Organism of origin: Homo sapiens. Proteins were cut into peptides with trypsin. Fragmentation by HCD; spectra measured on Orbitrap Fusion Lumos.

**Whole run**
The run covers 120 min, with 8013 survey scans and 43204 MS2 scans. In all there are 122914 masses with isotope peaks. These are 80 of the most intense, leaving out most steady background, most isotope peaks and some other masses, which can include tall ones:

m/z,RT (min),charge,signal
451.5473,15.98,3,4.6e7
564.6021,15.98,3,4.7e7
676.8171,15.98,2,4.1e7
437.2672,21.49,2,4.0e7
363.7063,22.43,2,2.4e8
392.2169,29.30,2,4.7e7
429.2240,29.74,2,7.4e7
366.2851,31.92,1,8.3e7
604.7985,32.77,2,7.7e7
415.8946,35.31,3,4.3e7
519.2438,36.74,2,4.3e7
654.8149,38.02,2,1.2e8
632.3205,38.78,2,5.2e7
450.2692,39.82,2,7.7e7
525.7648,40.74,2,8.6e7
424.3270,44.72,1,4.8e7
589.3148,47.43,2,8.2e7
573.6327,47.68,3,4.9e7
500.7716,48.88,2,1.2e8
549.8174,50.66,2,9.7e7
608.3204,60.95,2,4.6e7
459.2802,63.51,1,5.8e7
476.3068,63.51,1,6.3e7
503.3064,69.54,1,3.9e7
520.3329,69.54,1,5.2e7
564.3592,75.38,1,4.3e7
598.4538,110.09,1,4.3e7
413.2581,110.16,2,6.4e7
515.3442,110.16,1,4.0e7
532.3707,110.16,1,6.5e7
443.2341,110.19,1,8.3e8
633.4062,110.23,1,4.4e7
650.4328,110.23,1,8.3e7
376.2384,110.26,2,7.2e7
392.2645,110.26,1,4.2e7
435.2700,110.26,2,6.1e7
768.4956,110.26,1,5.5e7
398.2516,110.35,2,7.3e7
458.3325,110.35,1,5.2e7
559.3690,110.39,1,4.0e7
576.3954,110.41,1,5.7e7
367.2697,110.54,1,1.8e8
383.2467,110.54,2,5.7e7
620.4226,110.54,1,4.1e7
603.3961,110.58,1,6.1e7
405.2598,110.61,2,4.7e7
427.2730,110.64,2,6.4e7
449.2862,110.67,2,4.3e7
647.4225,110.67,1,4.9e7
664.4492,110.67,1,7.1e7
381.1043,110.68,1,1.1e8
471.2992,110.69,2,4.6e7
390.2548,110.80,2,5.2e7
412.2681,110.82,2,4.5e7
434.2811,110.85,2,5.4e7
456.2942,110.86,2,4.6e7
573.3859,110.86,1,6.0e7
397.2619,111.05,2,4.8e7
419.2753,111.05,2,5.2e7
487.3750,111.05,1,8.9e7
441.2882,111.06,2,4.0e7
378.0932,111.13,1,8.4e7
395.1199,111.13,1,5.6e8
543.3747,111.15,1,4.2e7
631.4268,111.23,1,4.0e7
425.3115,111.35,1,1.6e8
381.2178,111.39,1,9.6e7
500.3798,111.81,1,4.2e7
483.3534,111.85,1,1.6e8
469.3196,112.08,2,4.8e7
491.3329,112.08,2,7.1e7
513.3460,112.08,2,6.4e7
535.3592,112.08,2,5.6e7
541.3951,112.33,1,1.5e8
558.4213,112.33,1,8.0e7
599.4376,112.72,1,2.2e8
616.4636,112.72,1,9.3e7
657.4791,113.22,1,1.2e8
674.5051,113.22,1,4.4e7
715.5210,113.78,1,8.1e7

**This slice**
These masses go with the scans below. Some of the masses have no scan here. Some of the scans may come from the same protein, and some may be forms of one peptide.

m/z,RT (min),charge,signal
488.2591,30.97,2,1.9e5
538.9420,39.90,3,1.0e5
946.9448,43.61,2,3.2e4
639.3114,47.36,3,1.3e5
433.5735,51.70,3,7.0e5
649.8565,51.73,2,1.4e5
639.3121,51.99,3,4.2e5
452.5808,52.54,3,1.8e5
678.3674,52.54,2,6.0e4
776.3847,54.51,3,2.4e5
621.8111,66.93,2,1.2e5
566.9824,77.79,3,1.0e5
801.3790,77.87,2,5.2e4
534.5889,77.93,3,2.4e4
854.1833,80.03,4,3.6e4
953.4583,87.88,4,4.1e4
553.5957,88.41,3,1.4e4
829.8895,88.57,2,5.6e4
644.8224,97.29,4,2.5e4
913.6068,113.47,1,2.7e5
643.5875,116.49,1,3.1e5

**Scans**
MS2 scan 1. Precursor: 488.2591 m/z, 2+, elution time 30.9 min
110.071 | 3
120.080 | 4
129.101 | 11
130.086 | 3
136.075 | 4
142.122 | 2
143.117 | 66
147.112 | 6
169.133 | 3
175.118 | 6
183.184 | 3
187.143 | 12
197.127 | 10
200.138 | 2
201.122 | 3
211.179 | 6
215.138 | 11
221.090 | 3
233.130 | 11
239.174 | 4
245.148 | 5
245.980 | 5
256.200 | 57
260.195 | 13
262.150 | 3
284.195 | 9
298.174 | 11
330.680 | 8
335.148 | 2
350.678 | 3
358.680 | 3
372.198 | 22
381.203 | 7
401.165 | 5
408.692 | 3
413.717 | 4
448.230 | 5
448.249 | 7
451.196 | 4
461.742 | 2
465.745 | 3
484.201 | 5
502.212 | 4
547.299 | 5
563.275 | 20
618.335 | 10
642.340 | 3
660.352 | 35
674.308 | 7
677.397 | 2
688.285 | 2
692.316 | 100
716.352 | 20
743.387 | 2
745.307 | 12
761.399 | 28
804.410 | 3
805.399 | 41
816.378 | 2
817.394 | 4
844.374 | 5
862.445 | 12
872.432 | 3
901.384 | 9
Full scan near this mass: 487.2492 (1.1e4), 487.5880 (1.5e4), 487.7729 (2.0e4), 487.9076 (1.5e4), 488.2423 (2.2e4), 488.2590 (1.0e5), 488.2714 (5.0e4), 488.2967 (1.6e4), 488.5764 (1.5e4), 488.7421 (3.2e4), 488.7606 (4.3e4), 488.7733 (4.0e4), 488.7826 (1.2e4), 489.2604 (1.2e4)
Possible sequences:
1. (+57.02)-LLEDSVSR, 85%
2. something unlisted, 15%
Source protein: Paralemmin-1 (PALM, O75781)
Peaks accounted for:
110.071 | 3 [none]
120.080 | 4 [none]
129.101 | 11 [none]
130.086 | 3 [none]
136.075 | 4 [none]
142.122 | 2 [none]
143.117 | 66 [a1]
147.112 | 6 [none]
169.133 | 3 [none]
175.118 | 6 [y1]
183.184 | 3 [none]
187.143 | 12 [none]
197.127 | 10 [none]
200.138 | 2 [none]
201.122 | 3 [none]
211.179 | 6 [none]
215.138 | 11 [none]
221.090 | 3 [none]
233.130 | 11 [none]
239.174 | 4 [none]
245.148 | 5 [none]
245.980 | 5 [none]
256.200 | 57 [a2]
260.195 | 13 [none]
262.150 | 3 [y2]
284.195 | 9 [b2]
298.174 | 11 [none]
330.680 | 8 [none]
335.148 | 2 [none]
350.678 | 3 [none]
358.680 | 3 [none]
372.198 | 22 [none]
381.203 | 7 [none]
401.165 | 5 [none]
408.692 | 3 [none]
413.717 | 4 [none]
448.230 | 5 [none]
448.249 | 7 [y4]
451.196 | 4 [none]
461.742 | 2 [none]
465.745 | 3 [none]
484.201 | 5 [none]
502.212 | 4 [none]
547.299 | 5 [none]
563.275 | 20 [y5]
618.335 | 10 [none]
642.340 | 3 [none]
660.352 | 35 [none]
674.308 | 7 [y6-H2O]
677.397 | 2 [none]
688.285 | 2 [none]
692.316 | 100 [y6]
716.352 | 20 [none]
743.387 | 2 [none]
745.307 | 12 [none]
761.399 | 28 [none]
804.410 | 3 [none]
805.399 | 41 [y7]
816.378 | 2 [none]
817.394 | 4 [none]
844.374 | 5 [none]
862.445 | 12 [none]
872.432 | 3 [none]
901.384 | 9 [none]

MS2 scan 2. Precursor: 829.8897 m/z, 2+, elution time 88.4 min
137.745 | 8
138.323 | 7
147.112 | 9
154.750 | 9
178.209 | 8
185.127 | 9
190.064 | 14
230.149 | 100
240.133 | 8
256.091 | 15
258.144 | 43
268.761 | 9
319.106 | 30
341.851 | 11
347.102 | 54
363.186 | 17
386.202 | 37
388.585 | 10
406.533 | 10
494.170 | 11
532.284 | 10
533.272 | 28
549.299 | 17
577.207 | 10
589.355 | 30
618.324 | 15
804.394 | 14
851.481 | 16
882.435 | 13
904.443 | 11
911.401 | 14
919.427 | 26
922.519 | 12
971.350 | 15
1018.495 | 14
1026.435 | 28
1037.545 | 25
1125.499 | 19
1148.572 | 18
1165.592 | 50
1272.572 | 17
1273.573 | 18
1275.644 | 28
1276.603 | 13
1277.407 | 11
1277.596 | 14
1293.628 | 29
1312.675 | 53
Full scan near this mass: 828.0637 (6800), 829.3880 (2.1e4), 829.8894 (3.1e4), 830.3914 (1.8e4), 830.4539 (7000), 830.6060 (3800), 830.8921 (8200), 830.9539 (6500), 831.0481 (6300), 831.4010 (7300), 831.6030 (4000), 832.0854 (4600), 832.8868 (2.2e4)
Possible sequences:
1. (+57.02)-C(+57.02)EFQDAYVLLSEK, 65%
2. C(+57.02)E(+57.02)FQDAYVLLSEK, 5%
3. something unlisted, 30%
These differ only in where the modification sits.
Source protein: 60 kDa heat shock protein, mitochondrial (HSPD1, P10809), if the peptide is right
Peaks accounted for (best match):
137.745 | 8 [none]
138.323 | 7 [none]
147.112 | 9 [y1]
154.750 | 9 [none]
178.209 | 8 [none]
185.127 | 9 [none]
190.064 | 14 [a1]
230.149 | 100 [none]
240.133 | 8 [none]
256.091 | 15 [none]
258.144 | 43 [y2-H2O]
268.761 | 9 [none]
319.106 | 30 [a2]
341.851 | 11 [none]
347.102 | 54 [b2]
363.186 | 17 [y3]
386.202 | 37 [none]
388.585 | 10 [none]
406.533 | 10 [none]
494.170 | 11 [b3]
532.284 | 10 [none]
533.272 | 28 [none]
549.299 | 17 [none]
577.207 | 10 [none]
589.355 | 30 [y5]
618.324 | 15 [none]
804.394 | 14 [none]
851.481 | 16 [y7]
882.435 | 13 [none]
904.443 | 11 [none]
911.401 | 14 [none]
919.427 | 26 [none]
922.519 | 12 [y8]
971.350 | 15 [b7]
1018.495 | 14 [none]
1026.435 | 28 [none]
1037.545 | 25 [y9]
1125.499 | 19 [none]
1148.572 | 18 [y10-NH3]
1165.592 | 50 [y10]
1272.572 | 17 [none]
1273.573 | 18 [none]
1275.644 | 28 [none]
1276.603 | 13 [none]
1277.407 | 11 [none]
1277.596 | 14 [none]
1293.628 | 29 [none]
1312.675 | 53 [y11]

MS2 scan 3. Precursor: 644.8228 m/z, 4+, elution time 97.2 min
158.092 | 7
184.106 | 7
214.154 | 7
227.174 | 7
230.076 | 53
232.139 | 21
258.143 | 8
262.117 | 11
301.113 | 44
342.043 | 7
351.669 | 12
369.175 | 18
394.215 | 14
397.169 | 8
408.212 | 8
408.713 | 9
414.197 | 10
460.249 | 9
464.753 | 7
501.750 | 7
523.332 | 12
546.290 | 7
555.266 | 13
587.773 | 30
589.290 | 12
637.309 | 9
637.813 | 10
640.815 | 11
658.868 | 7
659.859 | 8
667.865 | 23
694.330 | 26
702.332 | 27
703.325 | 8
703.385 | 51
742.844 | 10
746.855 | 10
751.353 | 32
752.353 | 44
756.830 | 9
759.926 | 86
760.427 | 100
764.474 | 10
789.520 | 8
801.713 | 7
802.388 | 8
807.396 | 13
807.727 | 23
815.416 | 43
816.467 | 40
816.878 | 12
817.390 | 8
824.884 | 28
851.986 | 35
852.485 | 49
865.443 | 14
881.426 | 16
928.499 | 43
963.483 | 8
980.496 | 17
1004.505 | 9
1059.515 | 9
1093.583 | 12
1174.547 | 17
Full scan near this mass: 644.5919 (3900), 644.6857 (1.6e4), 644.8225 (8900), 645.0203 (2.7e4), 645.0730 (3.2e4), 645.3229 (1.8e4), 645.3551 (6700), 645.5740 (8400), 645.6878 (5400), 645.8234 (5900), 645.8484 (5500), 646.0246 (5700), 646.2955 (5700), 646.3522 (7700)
Possible sequences:
1. VNFH(+57.02)FILFNNVDGHLYELDGR, 45%
2. (+57.02)-VNFHFILFNNVDGHLYELDGR, 35%
3. something unlisted, 20%
These differ only in where the modification sits.
Source protein: Ubiquitin carboxyl-terminal hydrolase isozyme L1 (UCHL1, P09936), if the peptide is right
Peaks accounted for (best match):
158.092 | 7 [y1-NH3]
184.106 | 7 [none]
214.154 | 7 [none]
227.174 | 7 [none]
230.076 | 53 [none]
232.139 | 21 [y2]
258.143 | 8 [none]
262.117 | 11 [none]
301.113 | 44 [none]
342.043 | 7 [none]
351.669 | 12 [b5++]
369.175 | 18 [none]
394.215 | 14 [none]
397.169 | 8 [none]
408.212 | 8 [b6++]
408.713 | 9 [none]
414.197 | 10 [none]
460.249 | 9 [y4]
464.753 | 7 [b7++]
501.750 | 7 [y8++]
523.332 | 12 [none]
546.290 | 7 [none]
555.266 | 13 [b4]
587.773 | 30 [y10++]
589.290 | 12 [y5]
637.309 | 9 [y11++]
637.813 | 10 [y11++ M+1]
640.815 | 11 [none]
658.868 | 7 [none]
659.859 | 8 [none]
667.865 | 23 [none]
694.330 | 26 [y12++]
702.332 | 27 [b5]
703.325 | 8 [none]
703.385 | 51 [none]
742.844 | 10 [y13-NH3++]
746.855 | 10 [none]
751.353 | 32 [y13++]
752.353 | 44 [y6]
756.830 | 9 [none]
759.926 | 86 [none]
760.427 | 100 [none]
764.474 | 10 [none]
789.520 | 8 [none]
801.713 | 7 [none]
802.388 | 8 [none]
807.396 | 13 [none]
807.727 | 23 [none]
815.416 | 43 [b6]
816.467 | 40 [none]
816.878 | 12 [none]
817.390 | 8 [none]
824.884 | 28 [y14++]
851.986 | 35 [none]
852.485 | 49 [none]
865.443 | 14 [y7]
881.426 | 16 [y15++]
928.499 | 43 [b7]
963.483 | 8 [none]
980.496 | 17 [none]
1004.505 | 9 [none]
1059.515 | 9 [y9]
1093.583 | 12 [none]
1174.547 | 17 [y10]

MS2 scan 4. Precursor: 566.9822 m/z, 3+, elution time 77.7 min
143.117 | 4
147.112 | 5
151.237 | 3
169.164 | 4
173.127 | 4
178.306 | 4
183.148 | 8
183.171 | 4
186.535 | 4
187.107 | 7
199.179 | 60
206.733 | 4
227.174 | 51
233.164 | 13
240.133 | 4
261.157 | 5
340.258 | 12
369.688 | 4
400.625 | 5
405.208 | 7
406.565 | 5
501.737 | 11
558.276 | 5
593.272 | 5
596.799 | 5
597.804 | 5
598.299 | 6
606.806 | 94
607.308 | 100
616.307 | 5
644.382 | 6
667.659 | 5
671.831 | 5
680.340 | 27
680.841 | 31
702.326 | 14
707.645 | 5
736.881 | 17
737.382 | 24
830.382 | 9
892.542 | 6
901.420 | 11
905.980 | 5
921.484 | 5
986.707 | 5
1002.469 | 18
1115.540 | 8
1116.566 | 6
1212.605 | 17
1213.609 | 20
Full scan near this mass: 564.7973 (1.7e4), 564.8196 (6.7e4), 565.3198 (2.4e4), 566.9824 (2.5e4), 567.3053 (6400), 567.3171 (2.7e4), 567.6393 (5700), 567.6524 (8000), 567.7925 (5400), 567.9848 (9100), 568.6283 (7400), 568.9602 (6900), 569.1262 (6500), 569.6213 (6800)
Possible sequences:
1. LLLFPLTAQHENFR, 99%
Source protein: Ubiquitin carboxyl-terminal hydrolase isozyme L1 (UCHL1, P09936)
Peaks accounted for:
143.117 | 4 [none]
147.112 | 5 [none]
151.237 | 3 [none]
169.164 | 4 [none]
173.127 | 4 [none]
178.306 | 4 [none]
183.148 | 8 [none]
183.171 | 4 [none]
186.535 | 4 [none]
187.107 | 7 [none]
199.179 | 60 [a2]
206.733 | 4 [none]
227.174 | 51 [b2]
233.164 | 13 [internal LF-CO]
240.133 | 4 [none]
261.157 | 5 [internal LF]
340.258 | 12 [b3]
369.688 | 4 [none]
400.625 | 5 [none]
405.208 | 7 [none]
406.565 | 5 [none]
501.737 | 11 [y8++]
558.276 | 5 [y9++]
593.272 | 5 [none]
596.799 | 5 [none]
597.804 | 5 [y10-H2O++]
598.299 | 6 [none]
606.806 | 94 [y10++]
607.308 | 100 [y10++ M+1]
616.307 | 5 [none]
644.382 | 6 [none]
667.659 | 5 [none]
671.831 | 5 [y11-NH3++]
680.340 | 27 [y11++]
680.841 | 31 [y11++ M+1]
702.326 | 14 [y5]
707.645 | 5 [none]
736.881 | 17 [y12++]
737.382 | 24 [y12++ M+1]
830.382 | 9 [y6]
892.542 | 6 [none]
901.420 | 11 [y7]
905.980 | 5 [none]
921.484 | 5 [none]
986.707 | 5 [none]
1002.469 | 18 [y8]
1115.540 | 8 [none]
1116.566 | 6 [none]
1212.605 | 17 [y10]
1213.609 | 20 [y10 M+1]

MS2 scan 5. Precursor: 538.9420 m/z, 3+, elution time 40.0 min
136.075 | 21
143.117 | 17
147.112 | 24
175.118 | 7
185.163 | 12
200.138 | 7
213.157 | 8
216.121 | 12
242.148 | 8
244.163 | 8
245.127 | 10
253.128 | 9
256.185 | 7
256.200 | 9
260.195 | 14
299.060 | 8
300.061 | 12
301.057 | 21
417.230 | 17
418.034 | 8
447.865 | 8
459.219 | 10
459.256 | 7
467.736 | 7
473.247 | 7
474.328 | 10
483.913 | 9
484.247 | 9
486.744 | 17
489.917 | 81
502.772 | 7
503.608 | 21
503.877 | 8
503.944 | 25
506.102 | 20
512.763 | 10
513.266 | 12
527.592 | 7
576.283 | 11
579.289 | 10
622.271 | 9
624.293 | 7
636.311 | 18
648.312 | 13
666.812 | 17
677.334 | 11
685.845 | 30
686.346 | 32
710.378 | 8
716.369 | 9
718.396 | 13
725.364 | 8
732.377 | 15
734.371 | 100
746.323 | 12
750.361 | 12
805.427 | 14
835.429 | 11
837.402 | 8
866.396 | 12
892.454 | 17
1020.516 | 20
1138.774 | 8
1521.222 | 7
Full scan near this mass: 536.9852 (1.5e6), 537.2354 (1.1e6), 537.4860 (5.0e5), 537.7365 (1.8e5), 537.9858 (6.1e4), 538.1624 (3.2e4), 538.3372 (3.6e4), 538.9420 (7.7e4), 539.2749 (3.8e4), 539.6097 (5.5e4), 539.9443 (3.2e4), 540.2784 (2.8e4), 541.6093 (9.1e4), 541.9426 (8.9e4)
Possible sequences:
1. FPVNHGASSEDTLLK, 99%
Source protein: Ubiquitin carboxyl-terminal hydrolase isozyme L1 (UCHL1, P09936)
Peaks accounted for:
136.075 | 21 [none]
143.117 | 17 [none]
147.112 | 24 [y1]
175.118 | 7 [none]
185.163 | 12 [none]
200.138 | 7 [none]
213.157 | 8 [none]
216.121 | 12 [none]
242.148 | 8 [none]
244.163 | 8 [none]
245.127 | 10 [b2]
253.128 | 9 [none]
256.185 | 7 [none]
256.200 | 9 [none]
260.195 | 14 [y2]
299.060 | 8 [none]
300.061 | 12 [none]
301.057 | 21 [none]
417.230 | 17 [none]
418.034 | 8 [none]
447.865 | 8 [none]
459.219 | 10 [none]
459.256 | 7 [none]
467.736 | 7 [none]
473.247 | 7 [y9-H2O++]
474.328 | 10 [y4]
483.913 | 9 [none]
484.247 | 9 [none]
486.744 | 17 [none]
489.917 | 81 [y14+++]
502.772 | 7 [none]
503.608 | 21 [none]
503.877 | 8 [none]
503.944 | 25 [none]
506.102 | 20 [none]
512.763 | 10 [none]
513.266 | 12 [none]
527.592 | 7 [none]
576.283 | 11 [internal PVNHGA]
579.289 | 10 [y11++]
622.271 | 9 [none]
624.293 | 7 [none]
636.311 | 18 [y12++]
648.312 | 13 [none]
666.812 | 17 [none]
677.334 | 11 [y13-NH3++]
685.845 | 30 [y13++]
686.346 | 32 [y13++ M+1]
710.378 | 8 [none]
716.369 | 9 [none]
718.396 | 13 [y6]
725.364 | 8 [y14-H2O++]
732.377 | 15 [none]
734.371 | 100 [y14++]
746.323 | 12 [none]
750.361 | 12 [none]
805.427 | 14 [y7]
835.429 | 11 [none]
837.402 | 8 [none]
866.396 | 12 [none]
892.454 | 17 [y8]
1020.516 | 20 [y10]
1138.774 | 8 [none]
1521.222 | 7 [none]

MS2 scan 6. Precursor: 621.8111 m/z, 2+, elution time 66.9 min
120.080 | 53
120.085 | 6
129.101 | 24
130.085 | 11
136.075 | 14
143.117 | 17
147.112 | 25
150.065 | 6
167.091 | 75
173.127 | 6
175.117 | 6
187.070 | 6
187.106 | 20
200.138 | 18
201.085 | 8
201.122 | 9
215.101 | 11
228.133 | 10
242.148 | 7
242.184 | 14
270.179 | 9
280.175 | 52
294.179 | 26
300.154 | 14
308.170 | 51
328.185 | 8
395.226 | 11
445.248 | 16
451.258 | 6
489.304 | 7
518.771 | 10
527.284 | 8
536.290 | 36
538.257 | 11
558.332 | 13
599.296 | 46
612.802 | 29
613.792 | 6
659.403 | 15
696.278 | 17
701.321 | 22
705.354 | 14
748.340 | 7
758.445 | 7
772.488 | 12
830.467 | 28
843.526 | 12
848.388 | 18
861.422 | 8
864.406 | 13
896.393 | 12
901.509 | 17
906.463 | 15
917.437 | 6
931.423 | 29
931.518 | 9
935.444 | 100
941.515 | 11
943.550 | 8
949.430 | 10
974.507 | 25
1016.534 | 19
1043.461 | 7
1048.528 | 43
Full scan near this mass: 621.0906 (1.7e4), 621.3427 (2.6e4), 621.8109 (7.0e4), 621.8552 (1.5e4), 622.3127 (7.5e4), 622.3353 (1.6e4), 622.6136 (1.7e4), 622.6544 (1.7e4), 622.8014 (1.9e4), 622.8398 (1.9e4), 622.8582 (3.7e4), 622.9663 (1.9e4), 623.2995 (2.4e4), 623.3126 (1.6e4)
Possible sequences:
1. H(+57.02)LTEYFTFK, 85%
2. (+57.02)-HLTEYFTFK, 5%
These differ only in where the modification sits.
Source protein: Protein phosphatase 3 catalytic subunit alpha (PPP3CA, Q08209) (or a close relative)
Peaks accounted for (best match):
120.080 | 53 [imm(F)]
120.085 | 6 [none]
129.101 | 24 [y1-H2O]
130.085 | 11 [y1-NH3]
136.075 | 14 [imm(Y)]
143.117 | 17 [none]
147.112 | 25 [y1]
150.065 | 6 [none]
167.091 | 75 [a1]
173.127 | 6 [none]
175.117 | 6 [none]
187.070 | 6 [none]
187.106 | 20 [none]
200.138 | 18 [none]
201.085 | 8 [none]
201.122 | 9 [none]
215.101 | 11 [none]
228.133 | 10 [none]
242.148 | 7 [none]
242.184 | 14 [none]
270.179 | 9 [none]
280.175 | 52 [a2]
294.179 | 26 [y2]
300.154 | 14 [none]
308.170 | 51 [b2]
328.185 | 8 [none]
395.226 | 11 [y3]
445.248 | 16 [none]
451.258 | 6 [none]
489.304 | 7 [none]
518.771 | 10 [none]
527.284 | 8 [none]
536.290 | 36 [none]
538.257 | 11 [b4]
558.332 | 13 [none]
599.296 | 46 [none]
612.802 | 29 [prec-H2O++]
613.792 | 6 [none]
659.403 | 15 [none]
696.278 | 17 [none]
701.321 | 22 [b5]
705.354 | 14 [y5]
748.340 | 7 [none]
758.445 | 7 [none]
772.488 | 12 [none]
830.467 | 28 [none]
843.526 | 12 [none]
848.388 | 18 [b6]
861.422 | 8 [none]
864.406 | 13 [none]
896.393 | 12 [none]
901.509 | 17 [none]
906.463 | 15 [none]
917.437 | 6 [y7-H2O]
931.423 | 29 [b7-H2O]
931.518 | 9 [none]
935.444 | 100 [y7]
941.515 | 11 [none]
943.550 | 8 [none]
949.430 | 10 [b7]
974.507 | 25 [none]
1016.534 | 19 [none]
1043.461 | 7 [none]
1048.528 | 43 [y8]

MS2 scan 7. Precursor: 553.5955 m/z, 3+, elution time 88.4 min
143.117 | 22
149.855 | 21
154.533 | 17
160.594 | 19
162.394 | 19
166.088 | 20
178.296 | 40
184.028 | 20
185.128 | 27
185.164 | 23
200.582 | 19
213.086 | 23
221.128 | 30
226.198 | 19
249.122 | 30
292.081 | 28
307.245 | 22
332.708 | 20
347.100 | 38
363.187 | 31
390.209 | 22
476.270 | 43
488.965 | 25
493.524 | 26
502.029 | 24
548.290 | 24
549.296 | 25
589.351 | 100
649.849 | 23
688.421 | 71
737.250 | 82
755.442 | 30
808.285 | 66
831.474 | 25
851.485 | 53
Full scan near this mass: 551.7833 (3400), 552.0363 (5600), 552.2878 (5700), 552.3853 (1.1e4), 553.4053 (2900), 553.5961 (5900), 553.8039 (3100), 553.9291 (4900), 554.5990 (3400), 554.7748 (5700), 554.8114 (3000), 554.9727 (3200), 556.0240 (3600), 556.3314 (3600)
Possible sequences:
1. (+57.02)-C(+57.02)EFQDAYVLLSEK, 70%
2. something unlisted, 30%
Source protein: 60 kDa heat shock protein, mitochondrial (HSPD1, P10809), if the peptide is right
Peaks accounted for:
143.117 | 22 [none]
149.855 | 21 [none]
154.533 | 17 [none]
160.594 | 19 [none]
162.394 | 19 [none]
166.088 | 20 [none]
178.296 | 40 [none]
184.028 | 20 [none]
185.128 | 27 [none]
185.164 | 23 [none]
200.582 | 19 [none]
213.086 | 23 [none]
221.128 | 30 [none]
226.198 | 19 [none]
249.122 | 30 [none]
292.081 | 28 [none]
307.245 | 22 [none]
332.708 | 20 [none]
347.100 | 38 [b2]
363.187 | 31 [y3]
390.209 | 22 [none]
476.270 | 43 [y4]
488.965 | 25 [none]
493.524 | 26 [none]
502.029 | 24 [none]
548.290 | 24 [none]
549.296 | 25 [none]
589.351 | 100 [y5]
649.849 | 23 [none]
688.421 | 71 [y6]
737.250 | 82 [b5]
755.442 | 30 [none]
808.285 | 66 [b6]
831.474 | 25 [none]
851.485 | 53 [y7]

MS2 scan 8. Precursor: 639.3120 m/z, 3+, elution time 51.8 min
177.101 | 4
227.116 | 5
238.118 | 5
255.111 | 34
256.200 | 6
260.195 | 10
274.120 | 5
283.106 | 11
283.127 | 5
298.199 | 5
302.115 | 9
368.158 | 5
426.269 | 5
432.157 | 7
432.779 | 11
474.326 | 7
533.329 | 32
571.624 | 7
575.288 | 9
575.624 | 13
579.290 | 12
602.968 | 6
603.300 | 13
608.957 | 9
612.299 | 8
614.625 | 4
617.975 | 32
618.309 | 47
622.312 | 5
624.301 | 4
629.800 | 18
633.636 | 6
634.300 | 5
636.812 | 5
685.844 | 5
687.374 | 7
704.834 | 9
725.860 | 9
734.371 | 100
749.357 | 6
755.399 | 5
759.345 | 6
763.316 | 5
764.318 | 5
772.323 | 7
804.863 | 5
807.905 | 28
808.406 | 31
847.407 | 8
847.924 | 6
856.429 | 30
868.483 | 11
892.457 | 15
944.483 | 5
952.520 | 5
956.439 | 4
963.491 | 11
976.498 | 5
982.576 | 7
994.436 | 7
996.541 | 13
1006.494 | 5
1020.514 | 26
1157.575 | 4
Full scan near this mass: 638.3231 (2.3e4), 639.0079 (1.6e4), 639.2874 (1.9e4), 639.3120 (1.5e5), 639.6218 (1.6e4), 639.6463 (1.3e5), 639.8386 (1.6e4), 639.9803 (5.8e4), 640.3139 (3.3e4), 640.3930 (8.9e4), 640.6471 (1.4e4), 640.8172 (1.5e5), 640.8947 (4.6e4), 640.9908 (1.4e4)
Against scan 5, this peptide measures about 301.11 Da heavier. Recurring here: scan 5's y2, y4, y8, y10, y11++, y13++ and y14++.
Possible sequences:
1. (+57.02)-M(+15.99)PFPVNHGASSEDTLLK, 90%
Source protein: Ubiquitin carboxyl-terminal hydrolase isozyme L1 (UCHL1, P09936)
Peaks accounted for:
177.101 | 4 [none]
227.116 | 5 [none]
238.118 | 5 [b2-CH4SO]
255.111 | 34 [none]
256.200 | 6 [none]
260.195 | 10 [y2]
274.120 | 5 [a2]
283.106 | 11 [none]
283.127 | 5 [none]
298.199 | 5 [none]
302.115 | 9 [b2]
368.158 | 5 [none]
426.269 | 5 [none]
432.157 | 7 [none]
432.779 | 11 [none]
474.326 | 7 [y4]
533.329 | 32 [none]
571.624 | 7 [none]
575.288 | 9 [none]
575.624 | 13 [none]
579.290 | 12 [y11++]
602.968 | 6 [none]
603.300 | 13 [none]
608.957 | 9 [none]
612.299 | 8 [none]
614.625 | 4 [none]
617.975 | 32 [prec-CH4SO+++]
618.309 | 47 [prec-CH4SO+++ M+1]
622.312 | 5 [none]
624.301 | 4 [none]
629.800 | 18 [none]
633.636 | 6 [prec-NH3+++]
634.300 | 5 [none]
636.812 | 5 [none]
685.844 | 5 [y13++]
687.374 | 7 [none]
704.834 | 9 [none]
725.860 | 9 [y14-NH3++]
734.371 | 100 [y14++]
749.357 | 6 [none]
755.399 | 5 [none]
759.345 | 6 [b6]
763.316 | 5 [b14-H2O++]
764.318 | 5 [none]
772.323 | 7 [b14++]
804.863 | 5 [none]
807.905 | 28 [y15++]
808.406 | 31 [y15++ M+1]
847.407 | 8 [none]
847.924 | 6 [y16-NH3++]
856.429 | 30 [y16++]
868.483 | 11 [none]
892.457 | 15 [y8]
944.483 | 5 [none]
952.520 | 5 [none]
956.439 | 4 [none]
963.491 | 11 [y9]
976.498 | 5 [none]
982.576 | 7 [none]
994.436 | 7 [none]
996.541 | 13 [none]
1006.494 | 5 [none]
1020.514 | 26 [y10]
1157.575 | 4 [y11]

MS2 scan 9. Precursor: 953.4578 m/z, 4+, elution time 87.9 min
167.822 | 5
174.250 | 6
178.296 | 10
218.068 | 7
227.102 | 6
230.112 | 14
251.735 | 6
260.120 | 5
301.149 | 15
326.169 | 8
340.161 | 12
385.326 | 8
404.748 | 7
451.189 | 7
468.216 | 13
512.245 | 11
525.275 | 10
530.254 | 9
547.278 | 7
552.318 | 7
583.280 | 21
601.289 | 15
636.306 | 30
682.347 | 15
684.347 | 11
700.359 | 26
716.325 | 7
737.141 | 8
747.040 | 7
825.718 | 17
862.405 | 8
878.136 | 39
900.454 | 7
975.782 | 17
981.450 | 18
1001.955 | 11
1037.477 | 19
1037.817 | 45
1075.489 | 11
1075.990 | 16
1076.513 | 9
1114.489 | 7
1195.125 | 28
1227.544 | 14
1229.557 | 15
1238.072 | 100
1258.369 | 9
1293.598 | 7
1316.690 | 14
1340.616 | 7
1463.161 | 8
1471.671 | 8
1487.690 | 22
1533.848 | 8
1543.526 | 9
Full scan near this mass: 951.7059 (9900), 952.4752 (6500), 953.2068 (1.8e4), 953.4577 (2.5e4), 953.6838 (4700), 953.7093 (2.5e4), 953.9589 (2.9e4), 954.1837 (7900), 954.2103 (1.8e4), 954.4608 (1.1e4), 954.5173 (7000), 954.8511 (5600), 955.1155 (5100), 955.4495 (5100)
Possible sequences: unknown

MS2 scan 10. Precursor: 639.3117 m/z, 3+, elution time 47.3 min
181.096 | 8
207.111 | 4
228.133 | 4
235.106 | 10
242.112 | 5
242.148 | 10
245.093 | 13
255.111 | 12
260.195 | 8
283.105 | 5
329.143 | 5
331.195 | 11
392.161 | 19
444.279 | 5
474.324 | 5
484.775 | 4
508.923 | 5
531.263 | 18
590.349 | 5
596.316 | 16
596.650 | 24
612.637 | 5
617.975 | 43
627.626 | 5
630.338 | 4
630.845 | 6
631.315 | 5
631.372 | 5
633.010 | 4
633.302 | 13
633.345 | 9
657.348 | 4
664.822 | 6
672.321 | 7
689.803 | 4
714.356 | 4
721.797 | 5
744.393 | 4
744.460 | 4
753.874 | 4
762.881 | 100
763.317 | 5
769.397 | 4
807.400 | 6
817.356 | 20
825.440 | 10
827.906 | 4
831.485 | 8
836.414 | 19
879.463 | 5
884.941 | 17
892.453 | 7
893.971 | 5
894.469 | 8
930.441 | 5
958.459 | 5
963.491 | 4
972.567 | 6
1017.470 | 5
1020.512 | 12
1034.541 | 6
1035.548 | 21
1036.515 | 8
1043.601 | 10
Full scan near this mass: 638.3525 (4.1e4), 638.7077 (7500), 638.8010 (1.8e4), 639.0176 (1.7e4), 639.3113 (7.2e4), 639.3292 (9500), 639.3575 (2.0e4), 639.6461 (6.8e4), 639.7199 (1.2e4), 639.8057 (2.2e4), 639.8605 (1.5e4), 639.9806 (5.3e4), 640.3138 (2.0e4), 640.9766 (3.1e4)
Same precursor as scan 8, but 5 min earlier. A modification may sit on another residue here, which would move the fragments between the two sites. The peaks in common include scan 8's y2, y4, y8, y9 and y10.
Possible sequences:
1. M(+15.99)PFPVNH(+57.02)GASSEDTLLK, 70%
2. something unlisted, 30%
Source protein: Ubiquitin carboxyl-terminal hydrolase isozyme L1 (UCHL1, P09936), if the peptide is right
Peaks accounted for:
181.096 | 8 [b2-CH4SO]
207.111 | 4 [none]
228.133 | 4 [none]
235.106 | 10 [none]
242.112 | 5 [none]
242.148 | 10 [none]
245.093 | 13 [b2]
255.111 | 12 [none]
260.195 | 8 [y2]
283.105 | 5 [none]
329.143 | 5 [none]
331.195 | 11 [none]
392.161 | 19 [b3]
444.279 | 5 [none]
474.324 | 5 [y4]
484.775 | 4 [none]
508.923 | 5 [y14+++]
531.263 | 18 [none]
590.349 | 5 [none]
596.316 | 16 [none]
596.650 | 24 [none]
612.637 | 5 [none]
617.975 | 43 [prec-CH4SO+++]
627.626 | 5 [none]
630.338 | 4 [none]
630.845 | 6 [none]
631.315 | 5 [none]
631.372 | 5 [none]
633.010 | 4 [none]
633.302 | 13 [prec-H2O+++]
633.345 | 9 [none]
657.348 | 4 [none]
664.822 | 6 [y12++]
672.321 | 7 [none]
689.803 | 4 [none]
714.356 | 4 [y13++]
721.797 | 5 [b13++]
744.393 | 4 [none]
744.460 | 4 [none]
753.874 | 4 [y14-H2O++]
762.881 | 100 [y14++]
763.317 | 5 [b14-H2O++]
769.397 | 4 [none]
807.400 | 6 [none]
817.356 | 20 [none]
825.440 | 10 [none]
827.906 | 4 [y15-NH3++]
831.485 | 8 [none]
836.414 | 19 [y15++]
879.463 | 5 [none]
884.941 | 17 [y16++]
892.453 | 7 [y8]
893.971 | 5 [none]
894.469 | 8 [none]
930.441 | 5 [none]
958.459 | 5 [prec++]
963.491 | 4 [y9]
972.567 | 6 [none]
1017.470 | 5 [none]
1020.512 | 12 [y10]
1034.541 | 6 [none]
1035.548 | 21 [none]
1036.515 | 8 [none]
1043.601 | 10 [none]

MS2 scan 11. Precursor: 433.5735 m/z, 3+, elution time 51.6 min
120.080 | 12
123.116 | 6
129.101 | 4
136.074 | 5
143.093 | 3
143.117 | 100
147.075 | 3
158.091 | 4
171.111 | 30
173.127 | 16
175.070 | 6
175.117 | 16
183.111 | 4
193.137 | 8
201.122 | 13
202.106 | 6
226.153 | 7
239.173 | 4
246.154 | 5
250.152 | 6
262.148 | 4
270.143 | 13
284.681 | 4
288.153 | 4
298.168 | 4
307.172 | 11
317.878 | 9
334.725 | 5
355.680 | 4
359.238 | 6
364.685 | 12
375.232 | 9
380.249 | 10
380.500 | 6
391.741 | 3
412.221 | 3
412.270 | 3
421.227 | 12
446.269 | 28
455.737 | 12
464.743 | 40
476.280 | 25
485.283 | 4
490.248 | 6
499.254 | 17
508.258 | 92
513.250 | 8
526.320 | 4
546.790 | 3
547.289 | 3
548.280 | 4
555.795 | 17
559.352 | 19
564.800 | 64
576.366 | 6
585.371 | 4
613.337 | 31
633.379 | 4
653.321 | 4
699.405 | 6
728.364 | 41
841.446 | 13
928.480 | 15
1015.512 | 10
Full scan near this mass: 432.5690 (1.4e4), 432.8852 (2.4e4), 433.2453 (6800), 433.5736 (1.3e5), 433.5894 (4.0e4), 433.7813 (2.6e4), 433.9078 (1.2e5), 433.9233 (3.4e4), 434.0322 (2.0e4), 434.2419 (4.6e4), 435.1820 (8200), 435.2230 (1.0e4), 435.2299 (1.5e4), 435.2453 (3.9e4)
Possible sequences:
1. GLLSSLDHTSIR, 99%
Source protein: Cytochrome c1, heme protein, mitochondrial (CYC1, P08574)
Peaks accounted for:
120.080 | 12 [none]
123.116 | 6 [none]
129.101 | 4 [none]
136.074 | 5 [none]
143.093 | 3 [none]
143.117 | 100 [a2]
147.075 | 3 [internal SS-CO]
158.091 | 4 [y1-NH3]
171.111 | 30 [b2]
173.127 | 16 [internal LS-CO]
175.070 | 6 [internal SS]
175.117 | 16 [y1]
183.111 | 4 [internal LS-H2O]
193.137 | 8 [none]
201.122 | 13 [internal LS]
202.106 | 6 [none]
226.153 | 7 [none]
239.173 | 4 [none]
246.154 | 5 [none]
250.152 | 6 [none]
262.148 | 4 [none]
270.143 | 13 [internal LSS-H2O]
284.681 | 4 [none]
288.153 | 4 [internal LSS]
298.168 | 4 [y5-H2O++]
307.172 | 11 [y5++]
317.878 | 9 [none]
334.725 | 5 [none]
355.680 | 4 [y6-H2O++]
359.238 | 6 [none]
364.685 | 12 [y6++]
375.232 | 9 [y3]
380.249 | 10 [none]
380.500 | 6 [none]
391.741 | 3 [none]
412.221 | 3 [none]
412.270 | 3 [none]
421.227 | 12 [y7++]
446.269 | 28 [none]
455.737 | 12 [y8-H2O++]
464.743 | 40 [y8++]
476.280 | 25 [y4]
485.283 | 4 [none]
490.248 | 6 [none]
499.254 | 17 [y9-H2O++]
508.258 | 92 [y9++]
513.250 | 8 [none]
526.320 | 4 [none]
546.790 | 3 [none]
547.289 | 3 [none]
548.280 | 4 [none]
555.795 | 17 [y10-H2O++]
559.352 | 19 [none]
564.800 | 64 [y10++]
576.366 | 6 [none]
585.371 | 4 [none]
613.337 | 31 [y5]
633.379 | 4 [none]
653.321 | 4 [none]
699.405 | 6 [none]
728.364 | 41 [y6]
841.446 | 13 [y7]
928.480 | 15 [y8]
1015.512 | 10 [y9]

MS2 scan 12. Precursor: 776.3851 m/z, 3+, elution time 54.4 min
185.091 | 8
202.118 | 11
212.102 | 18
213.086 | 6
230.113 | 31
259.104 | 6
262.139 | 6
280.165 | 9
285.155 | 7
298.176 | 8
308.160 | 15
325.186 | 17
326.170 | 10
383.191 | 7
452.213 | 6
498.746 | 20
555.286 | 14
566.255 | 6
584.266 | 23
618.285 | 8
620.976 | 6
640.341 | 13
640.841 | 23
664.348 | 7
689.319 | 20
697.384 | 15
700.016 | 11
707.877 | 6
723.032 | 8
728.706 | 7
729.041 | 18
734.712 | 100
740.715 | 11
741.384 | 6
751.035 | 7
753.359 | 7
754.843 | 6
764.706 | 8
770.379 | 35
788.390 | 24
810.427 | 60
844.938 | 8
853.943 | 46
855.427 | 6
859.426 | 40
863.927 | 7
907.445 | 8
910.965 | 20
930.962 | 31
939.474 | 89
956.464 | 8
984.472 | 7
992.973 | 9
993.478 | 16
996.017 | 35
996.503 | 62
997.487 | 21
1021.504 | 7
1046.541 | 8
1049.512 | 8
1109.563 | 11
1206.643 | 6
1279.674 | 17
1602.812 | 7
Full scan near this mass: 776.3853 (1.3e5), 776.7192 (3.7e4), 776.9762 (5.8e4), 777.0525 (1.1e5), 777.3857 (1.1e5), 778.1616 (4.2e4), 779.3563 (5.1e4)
Possible sequences: no peptide assigned

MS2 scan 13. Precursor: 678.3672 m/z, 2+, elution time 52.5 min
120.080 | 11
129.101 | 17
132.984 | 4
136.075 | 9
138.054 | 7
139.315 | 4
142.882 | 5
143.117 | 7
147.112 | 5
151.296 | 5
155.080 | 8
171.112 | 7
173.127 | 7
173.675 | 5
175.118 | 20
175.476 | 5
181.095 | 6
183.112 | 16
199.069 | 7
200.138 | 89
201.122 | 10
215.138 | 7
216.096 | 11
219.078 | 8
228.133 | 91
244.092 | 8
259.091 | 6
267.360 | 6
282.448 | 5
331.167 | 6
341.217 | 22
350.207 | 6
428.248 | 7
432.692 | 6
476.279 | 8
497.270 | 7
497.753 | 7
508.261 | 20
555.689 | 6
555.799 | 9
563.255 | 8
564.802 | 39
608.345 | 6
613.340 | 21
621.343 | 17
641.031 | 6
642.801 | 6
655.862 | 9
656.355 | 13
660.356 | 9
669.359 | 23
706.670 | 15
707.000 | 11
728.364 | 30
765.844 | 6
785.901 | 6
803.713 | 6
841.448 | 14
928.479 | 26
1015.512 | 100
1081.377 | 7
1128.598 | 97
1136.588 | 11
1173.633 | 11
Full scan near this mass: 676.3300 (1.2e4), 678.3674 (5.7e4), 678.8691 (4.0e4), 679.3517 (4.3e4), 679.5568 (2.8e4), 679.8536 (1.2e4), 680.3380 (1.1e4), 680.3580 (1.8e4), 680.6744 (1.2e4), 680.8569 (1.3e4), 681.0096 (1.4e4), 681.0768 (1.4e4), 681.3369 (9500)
Relative to scan 11, the neutral mass is about 57.02 Da heavier. Shared peaks include that scan's y4, y5, y6, y7, y8, y9, y9++ and y10++. Moved by the same mass: scan 11's b2 to 228.133.
Possible sequences:
1. (+57.02)-GLLSSLDHTSIR, 85%
2. something unlisted, 15%
Source protein: Cytochrome c1, heme protein, mitochondrial (CYC1, P08574)
Peaks accounted for:
120.080 | 11 [none]
129.101 | 17 [none]
132.984 | 4 [none]
136.075 | 9 [none]
138.054 | 7 [none]
139.315 | 4 [none]
142.882 | 5 [none]
143.117 | 7 [none]
147.112 | 5 [none]
151.296 | 5 [none]
155.080 | 8 [none]
171.112 | 7 [none]
173.127 | 7 [internal LS-CO]
173.675 | 5 [none]
175.118 | 20 [y1]
175.476 | 5 [none]
181.095 | 6 [none]
183.112 | 16 [internal LS-H2O]
199.069 | 7 [none]
200.138 | 89 [a2]
201.122 | 10 [internal LS]
215.138 | 7 [none]
216.096 | 11 [none]
219.078 | 8 [none]
228.133 | 91 [b2]
244.092 | 8 [none]
259.091 | 6 [none]
267.360 | 6 [none]
282.448 | 5 [none]
331.167 | 6 [none]
341.217 | 22 [b3]
350.207 | 6 [none]
428.248 | 7 [b4]
432.692 | 6 [none]
476.279 | 8 [y4]
497.270 | 7 [b5-H2O]
497.753 | 7 [none]
508.261 | 20 [y9++]
555.689 | 6 [none]
555.799 | 9 [y10-H2O++]
563.255 | 8 [none]
564.802 | 39 [y10++]
608.345 | 6 [none]
613.340 | 21 [y5]
621.343 | 17 [y11++]
641.031 | 6 [none]
642.801 | 6 [none]
655.862 | 9 [none]
656.355 | 13 [none]
660.356 | 9 [none]
669.359 | 23 [prec-H2O++]
706.670 | 15 [none]
707.000 | 11 [none]
728.364 | 30 [y6]
765.844 | 6 [none]
785.901 | 6 [none]
803.713 | 6 [none]
841.448 | 14 [y7]
928.479 | 26 [y8]
1015.512 | 100 [y9]
1081.377 | 7 [none]
1128.598 | 97 [y10]
1136.588 | 11 [none]
1173.633 | 11 [none]

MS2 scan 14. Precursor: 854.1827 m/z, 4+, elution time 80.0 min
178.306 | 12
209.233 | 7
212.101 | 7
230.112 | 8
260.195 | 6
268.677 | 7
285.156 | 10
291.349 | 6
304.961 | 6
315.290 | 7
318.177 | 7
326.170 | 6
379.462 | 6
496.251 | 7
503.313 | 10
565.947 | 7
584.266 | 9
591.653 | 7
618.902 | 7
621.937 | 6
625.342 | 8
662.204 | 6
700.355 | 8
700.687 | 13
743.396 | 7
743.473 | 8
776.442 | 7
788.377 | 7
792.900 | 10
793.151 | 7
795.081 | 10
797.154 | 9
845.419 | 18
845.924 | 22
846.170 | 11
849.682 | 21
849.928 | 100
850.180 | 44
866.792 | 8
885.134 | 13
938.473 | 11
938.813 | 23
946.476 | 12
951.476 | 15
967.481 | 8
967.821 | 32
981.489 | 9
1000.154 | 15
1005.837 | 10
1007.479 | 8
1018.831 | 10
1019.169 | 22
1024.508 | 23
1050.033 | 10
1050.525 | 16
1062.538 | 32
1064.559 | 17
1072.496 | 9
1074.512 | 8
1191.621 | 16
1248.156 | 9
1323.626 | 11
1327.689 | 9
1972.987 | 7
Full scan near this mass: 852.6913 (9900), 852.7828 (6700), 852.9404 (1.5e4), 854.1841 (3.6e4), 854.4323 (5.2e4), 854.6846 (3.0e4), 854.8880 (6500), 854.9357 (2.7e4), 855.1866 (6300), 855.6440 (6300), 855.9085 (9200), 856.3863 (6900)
Possible sequences:
1. QTIGNSC(+57.02)GTIGLIHAVANNQDK(+57.02)LGFEDGSVLK, 30%
2. something unlisted, 70%
Source protein: Ubiquitin carboxyl-terminal hydrolase isozyme L1 (UCHL1, P09936), if the peptide is right
Peaks accounted for:
178.306 | 12 [none]
209.233 | 7 [none]
212.101 | 7 [b2-H2O]
230.112 | 8 [b2]
260.195 | 6 [y2]
268.677 | 7 [none]
285.156 | 10 [internal IGN]
291.349 | 6 [none]
304.961 | 6 [none]
315.290 | 7 [none]
318.177 | 7 [internal LGF]
326.170 | 6 [b3-NH3]
379.462 | 6 [none]
496.251 | 7 [b5-H2O]
503.313 | 10 [y5]
565.947 | 7 [none]
584.266 | 9 [b6-NH3]
591.653 | 7 [none]
618.902 | 7 [none]
621.937 | 6 [none]
625.342 | 8 [y11++]
662.204 | 6 [none]
700.355 | 8 [y19+++]
700.687 | 13 [y19+++ M+1]
743.396 | 7 [none]
743.473 | 8 [none]
776.442 | 7 [none]
788.377 | 7 [none]
792.900 | 10 [none]
793.151 | 7 [none]
795.081 | 10 [none]
797.154 | 9 [none]
845.419 | 18 [none]
845.924 | 22 [none]
846.170 | 11 [none]
849.682 | 21 [prec-H2O++++]
849.928 | 100 [prec-NH3++++]
850.180 | 44 [prec-NH3++++ M+1]
866.792 | 8 [none]
885.134 | 13 [y25+++]
938.473 | 11 [y26+++]
938.813 | 23 [y26+++ M+1]
946.476 | 12 [none]
951.476 | 15 [y9]
967.481 | 8 [y27+++]
967.821 | 32 [none]
981.489 | 9 [y18++]
1000.154 | 15 [none]
1005.837 | 10 [none]
1007.479 | 8 [none]
1018.831 | 10 [none]
1019.169 | 22 [b29+++]
1024.508 | 23 [y29+++]
1050.033 | 10 [y19++]
1050.525 | 16 [y19++ M+1]
1062.538 | 32 [none]
1064.559 | 17 [y10]
1072.496 | 9 [none]
1074.512 | 8 [b21-NH3++]
1191.621 | 16 [y22++]
1248.156 | 9 [y23++]
1323.626 | 11 [none]
1327.689 | 9 [none]
1972.987 | 7 [none]

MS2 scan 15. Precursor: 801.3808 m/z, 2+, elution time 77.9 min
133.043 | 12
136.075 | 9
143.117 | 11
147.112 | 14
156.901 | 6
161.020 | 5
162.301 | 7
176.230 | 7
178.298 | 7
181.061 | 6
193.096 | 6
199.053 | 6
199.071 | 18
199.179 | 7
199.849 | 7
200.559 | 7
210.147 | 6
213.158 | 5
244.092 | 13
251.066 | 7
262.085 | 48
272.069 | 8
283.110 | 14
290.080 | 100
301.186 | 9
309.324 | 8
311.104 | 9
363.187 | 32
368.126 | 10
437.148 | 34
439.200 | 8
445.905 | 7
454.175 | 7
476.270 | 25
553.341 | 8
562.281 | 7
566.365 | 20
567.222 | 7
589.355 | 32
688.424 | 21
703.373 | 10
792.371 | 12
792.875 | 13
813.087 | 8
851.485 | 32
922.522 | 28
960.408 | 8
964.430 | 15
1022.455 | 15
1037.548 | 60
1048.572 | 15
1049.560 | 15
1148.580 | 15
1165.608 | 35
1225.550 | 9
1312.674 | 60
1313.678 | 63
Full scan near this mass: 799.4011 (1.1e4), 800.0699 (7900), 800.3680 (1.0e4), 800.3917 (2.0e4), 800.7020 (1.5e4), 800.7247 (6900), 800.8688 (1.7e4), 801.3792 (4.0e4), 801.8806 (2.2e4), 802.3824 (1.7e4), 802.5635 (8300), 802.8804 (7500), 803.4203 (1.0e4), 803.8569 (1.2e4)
Possible sequences:
1. C(+57.02)EFQDAYVLLSEK, 99%
Source protein: 60 kDa heat shock protein, mitochondrial (HSPD1, P10809)
Peaks accounted for:
133.043 | 12 [a1]
136.075 | 9 [imm(Y)]
143.117 | 11 [none]
147.112 | 14 [y1]
156.901 | 6 [none]
161.020 | 5 [none]
162.301 | 7 [none]
176.230 | 7 [none]
178.298 | 7 [none]
181.061 | 6 [none]
193.096 | 6 [none]
199.053 | 6 [none]
199.071 | 18 [none]
199.179 | 7 [none]
199.849 | 7 [none]
200.559 | 7 [none]
210.147 | 6 [none]
213.158 | 5 [internal VL]
244.092 | 13 [internal QD]
251.066 | 7 [none]
262.085 | 48 [a2]
272.069 | 8 [b2-H2O]
283.110 | 14 [none]
290.080 | 100 [b2]
301.186 | 9 [none]
309.324 | 8 [none]
311.104 | 9 [none]
363.187 | 32 [y3]
368.126 | 10 [none]
437.148 | 34 [b3]
439.200 | 8 [none]
445.905 | 7 [none]
454.175 | 7 [none]
476.270 | 25 [y4]
553.341 | 8 [none]
562.281 | 7 [none]
566.365 | 20 [none]
567.222 | 7 [none]
589.355 | 32 [y5]
688.424 | 21 [y6]
703.373 | 10 [none]
792.371 | 12 [prec-H2O++]
792.875 | 13 [prec-H2O++ M+1]
813.087 | 8 [none]
851.485 | 32 [y7]
922.522 | 28 [y8]
960.408 | 8 [none]
964.430 | 15 [none]
1022.455 | 15 [none]
1037.548 | 60 [y9]
1048.572 | 15 [none]
1049.560 | 15 [none]
1148.580 | 15 [y10-NH3]
1165.608 | 35 [y10]
1225.550 | 9 [none]
1312.674 | 60 [y11]
1313.678 | 63 [y11 M+1]

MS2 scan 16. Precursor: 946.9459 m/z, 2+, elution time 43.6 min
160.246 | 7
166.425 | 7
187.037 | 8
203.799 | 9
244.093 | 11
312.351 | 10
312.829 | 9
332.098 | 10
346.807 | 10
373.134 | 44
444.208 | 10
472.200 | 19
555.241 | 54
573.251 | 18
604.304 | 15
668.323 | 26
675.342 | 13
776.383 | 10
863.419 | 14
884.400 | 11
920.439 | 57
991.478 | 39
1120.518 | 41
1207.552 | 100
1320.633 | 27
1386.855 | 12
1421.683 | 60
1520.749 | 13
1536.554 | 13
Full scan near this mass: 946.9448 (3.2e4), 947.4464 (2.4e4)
Possible sequences:
1. (+57.02)-ADEVTLSEAGSTAGAAETR, 70%
2. something unlisted, 30%
Source protein: Paralemmin-1 (PALM, O75781), if the peptide is right
Peaks accounted for:
160.246 | 7 [none]
166.425 | 7 [none]
187.037 | 8 [none]
203.799 | 9 [none]
244.093 | 11 [b2]
312.351 | 10 [none]
312.829 | 9 [none]
332.098 | 10 [none]
346.807 | 10 [none]
373.134 | 44 [b3]
444.208 | 10 [a4]
472.200 | 19 [b4]
555.241 | 54 [b5-H2O]
573.251 | 18 [b5]
604.304 | 15 [y6]
668.323 | 26 [b6-H2O]
675.342 | 13 [y7]
776.383 | 10 [y8]
863.419 | 14 [y9]
884.400 | 11 [b8-H2O]
920.439 | 57 [y10]
991.478 | 39 [y11]
1120.518 | 41 [y12]
1207.552 | 100 [y13]
1320.633 | 27 [y14]
1386.855 | 12 [none]
1421.683 | 60 [y15]
1520.749 | 13 [y16]
1536.554 | 13 [none]

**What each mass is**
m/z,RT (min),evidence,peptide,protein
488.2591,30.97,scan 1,(+57.02)-LLEDSVSR,PALM
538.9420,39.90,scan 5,FPVNHGASSEDTLLK,UCHL1
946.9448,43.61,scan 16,(+57.02)-ADEVTLSEAGSTAGAAETR (uncertain),"PALM, if the peptide is right"
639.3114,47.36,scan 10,M(+15.99)PFPVNH(+57.02)GASSEDTLLK (uncertain),"UCHL1, if the peptide is right"
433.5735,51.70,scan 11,GLLSSLDHTSIR,CYC1
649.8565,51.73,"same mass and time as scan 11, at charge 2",GLLSSLDHTSIR,CYC1
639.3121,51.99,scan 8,(+57.02)-M(+15.99)PFPVNHGASSEDTLLK,UCHL1
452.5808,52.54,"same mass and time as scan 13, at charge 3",(+57.02)-GLLSSLDHTSIR,CYC1
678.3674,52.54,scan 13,(+57.02)-GLLSSLDHTSIR,CYC1
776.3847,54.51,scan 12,no label,-
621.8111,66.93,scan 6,H(+57.02)LTEYFTFK (site uncertain),PPP3CA (or a close relative)
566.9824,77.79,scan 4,LLLFPLTAQHENFR,UCHL1
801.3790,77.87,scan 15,C(+57.02)EFQDAYVLLSEK,HSPD1
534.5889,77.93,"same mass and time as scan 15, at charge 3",C(+57.02)EFQDAYVLLSEK,HSPD1
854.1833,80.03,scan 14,QTIGNSC(+57.02)GTIGLIHAVANNQDK(+57.02)LGFEDGSVLK (only a guess),"UCHL1, if the peptide is right"
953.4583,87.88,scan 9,no label,-
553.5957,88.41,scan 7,(+57.02)-C(+57.02)EFQDAYVLLSEK (uncertain),"HSPD1, if the peptide is right"
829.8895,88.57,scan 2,(+57.02)-C(+57.02)EFQDAYVLLSEK (uncertain),"HSPD1, if the peptide is right"
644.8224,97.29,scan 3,VNFH(+57.02)FILFNNVDGHLYELDGR (only a guess),"UCHL1, if the peptide is right"
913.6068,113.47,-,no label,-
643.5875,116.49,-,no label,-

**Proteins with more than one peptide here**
- Scans 4, 5 and 8: 3 peptides of Ubiquitin carboxyl-terminal hydrolase isozyme L1 (UCHL1, P09936). These scans cover residues 50-63 and 179-195 of its 223 residues. Scans 3, 10 and 14 may belong here too.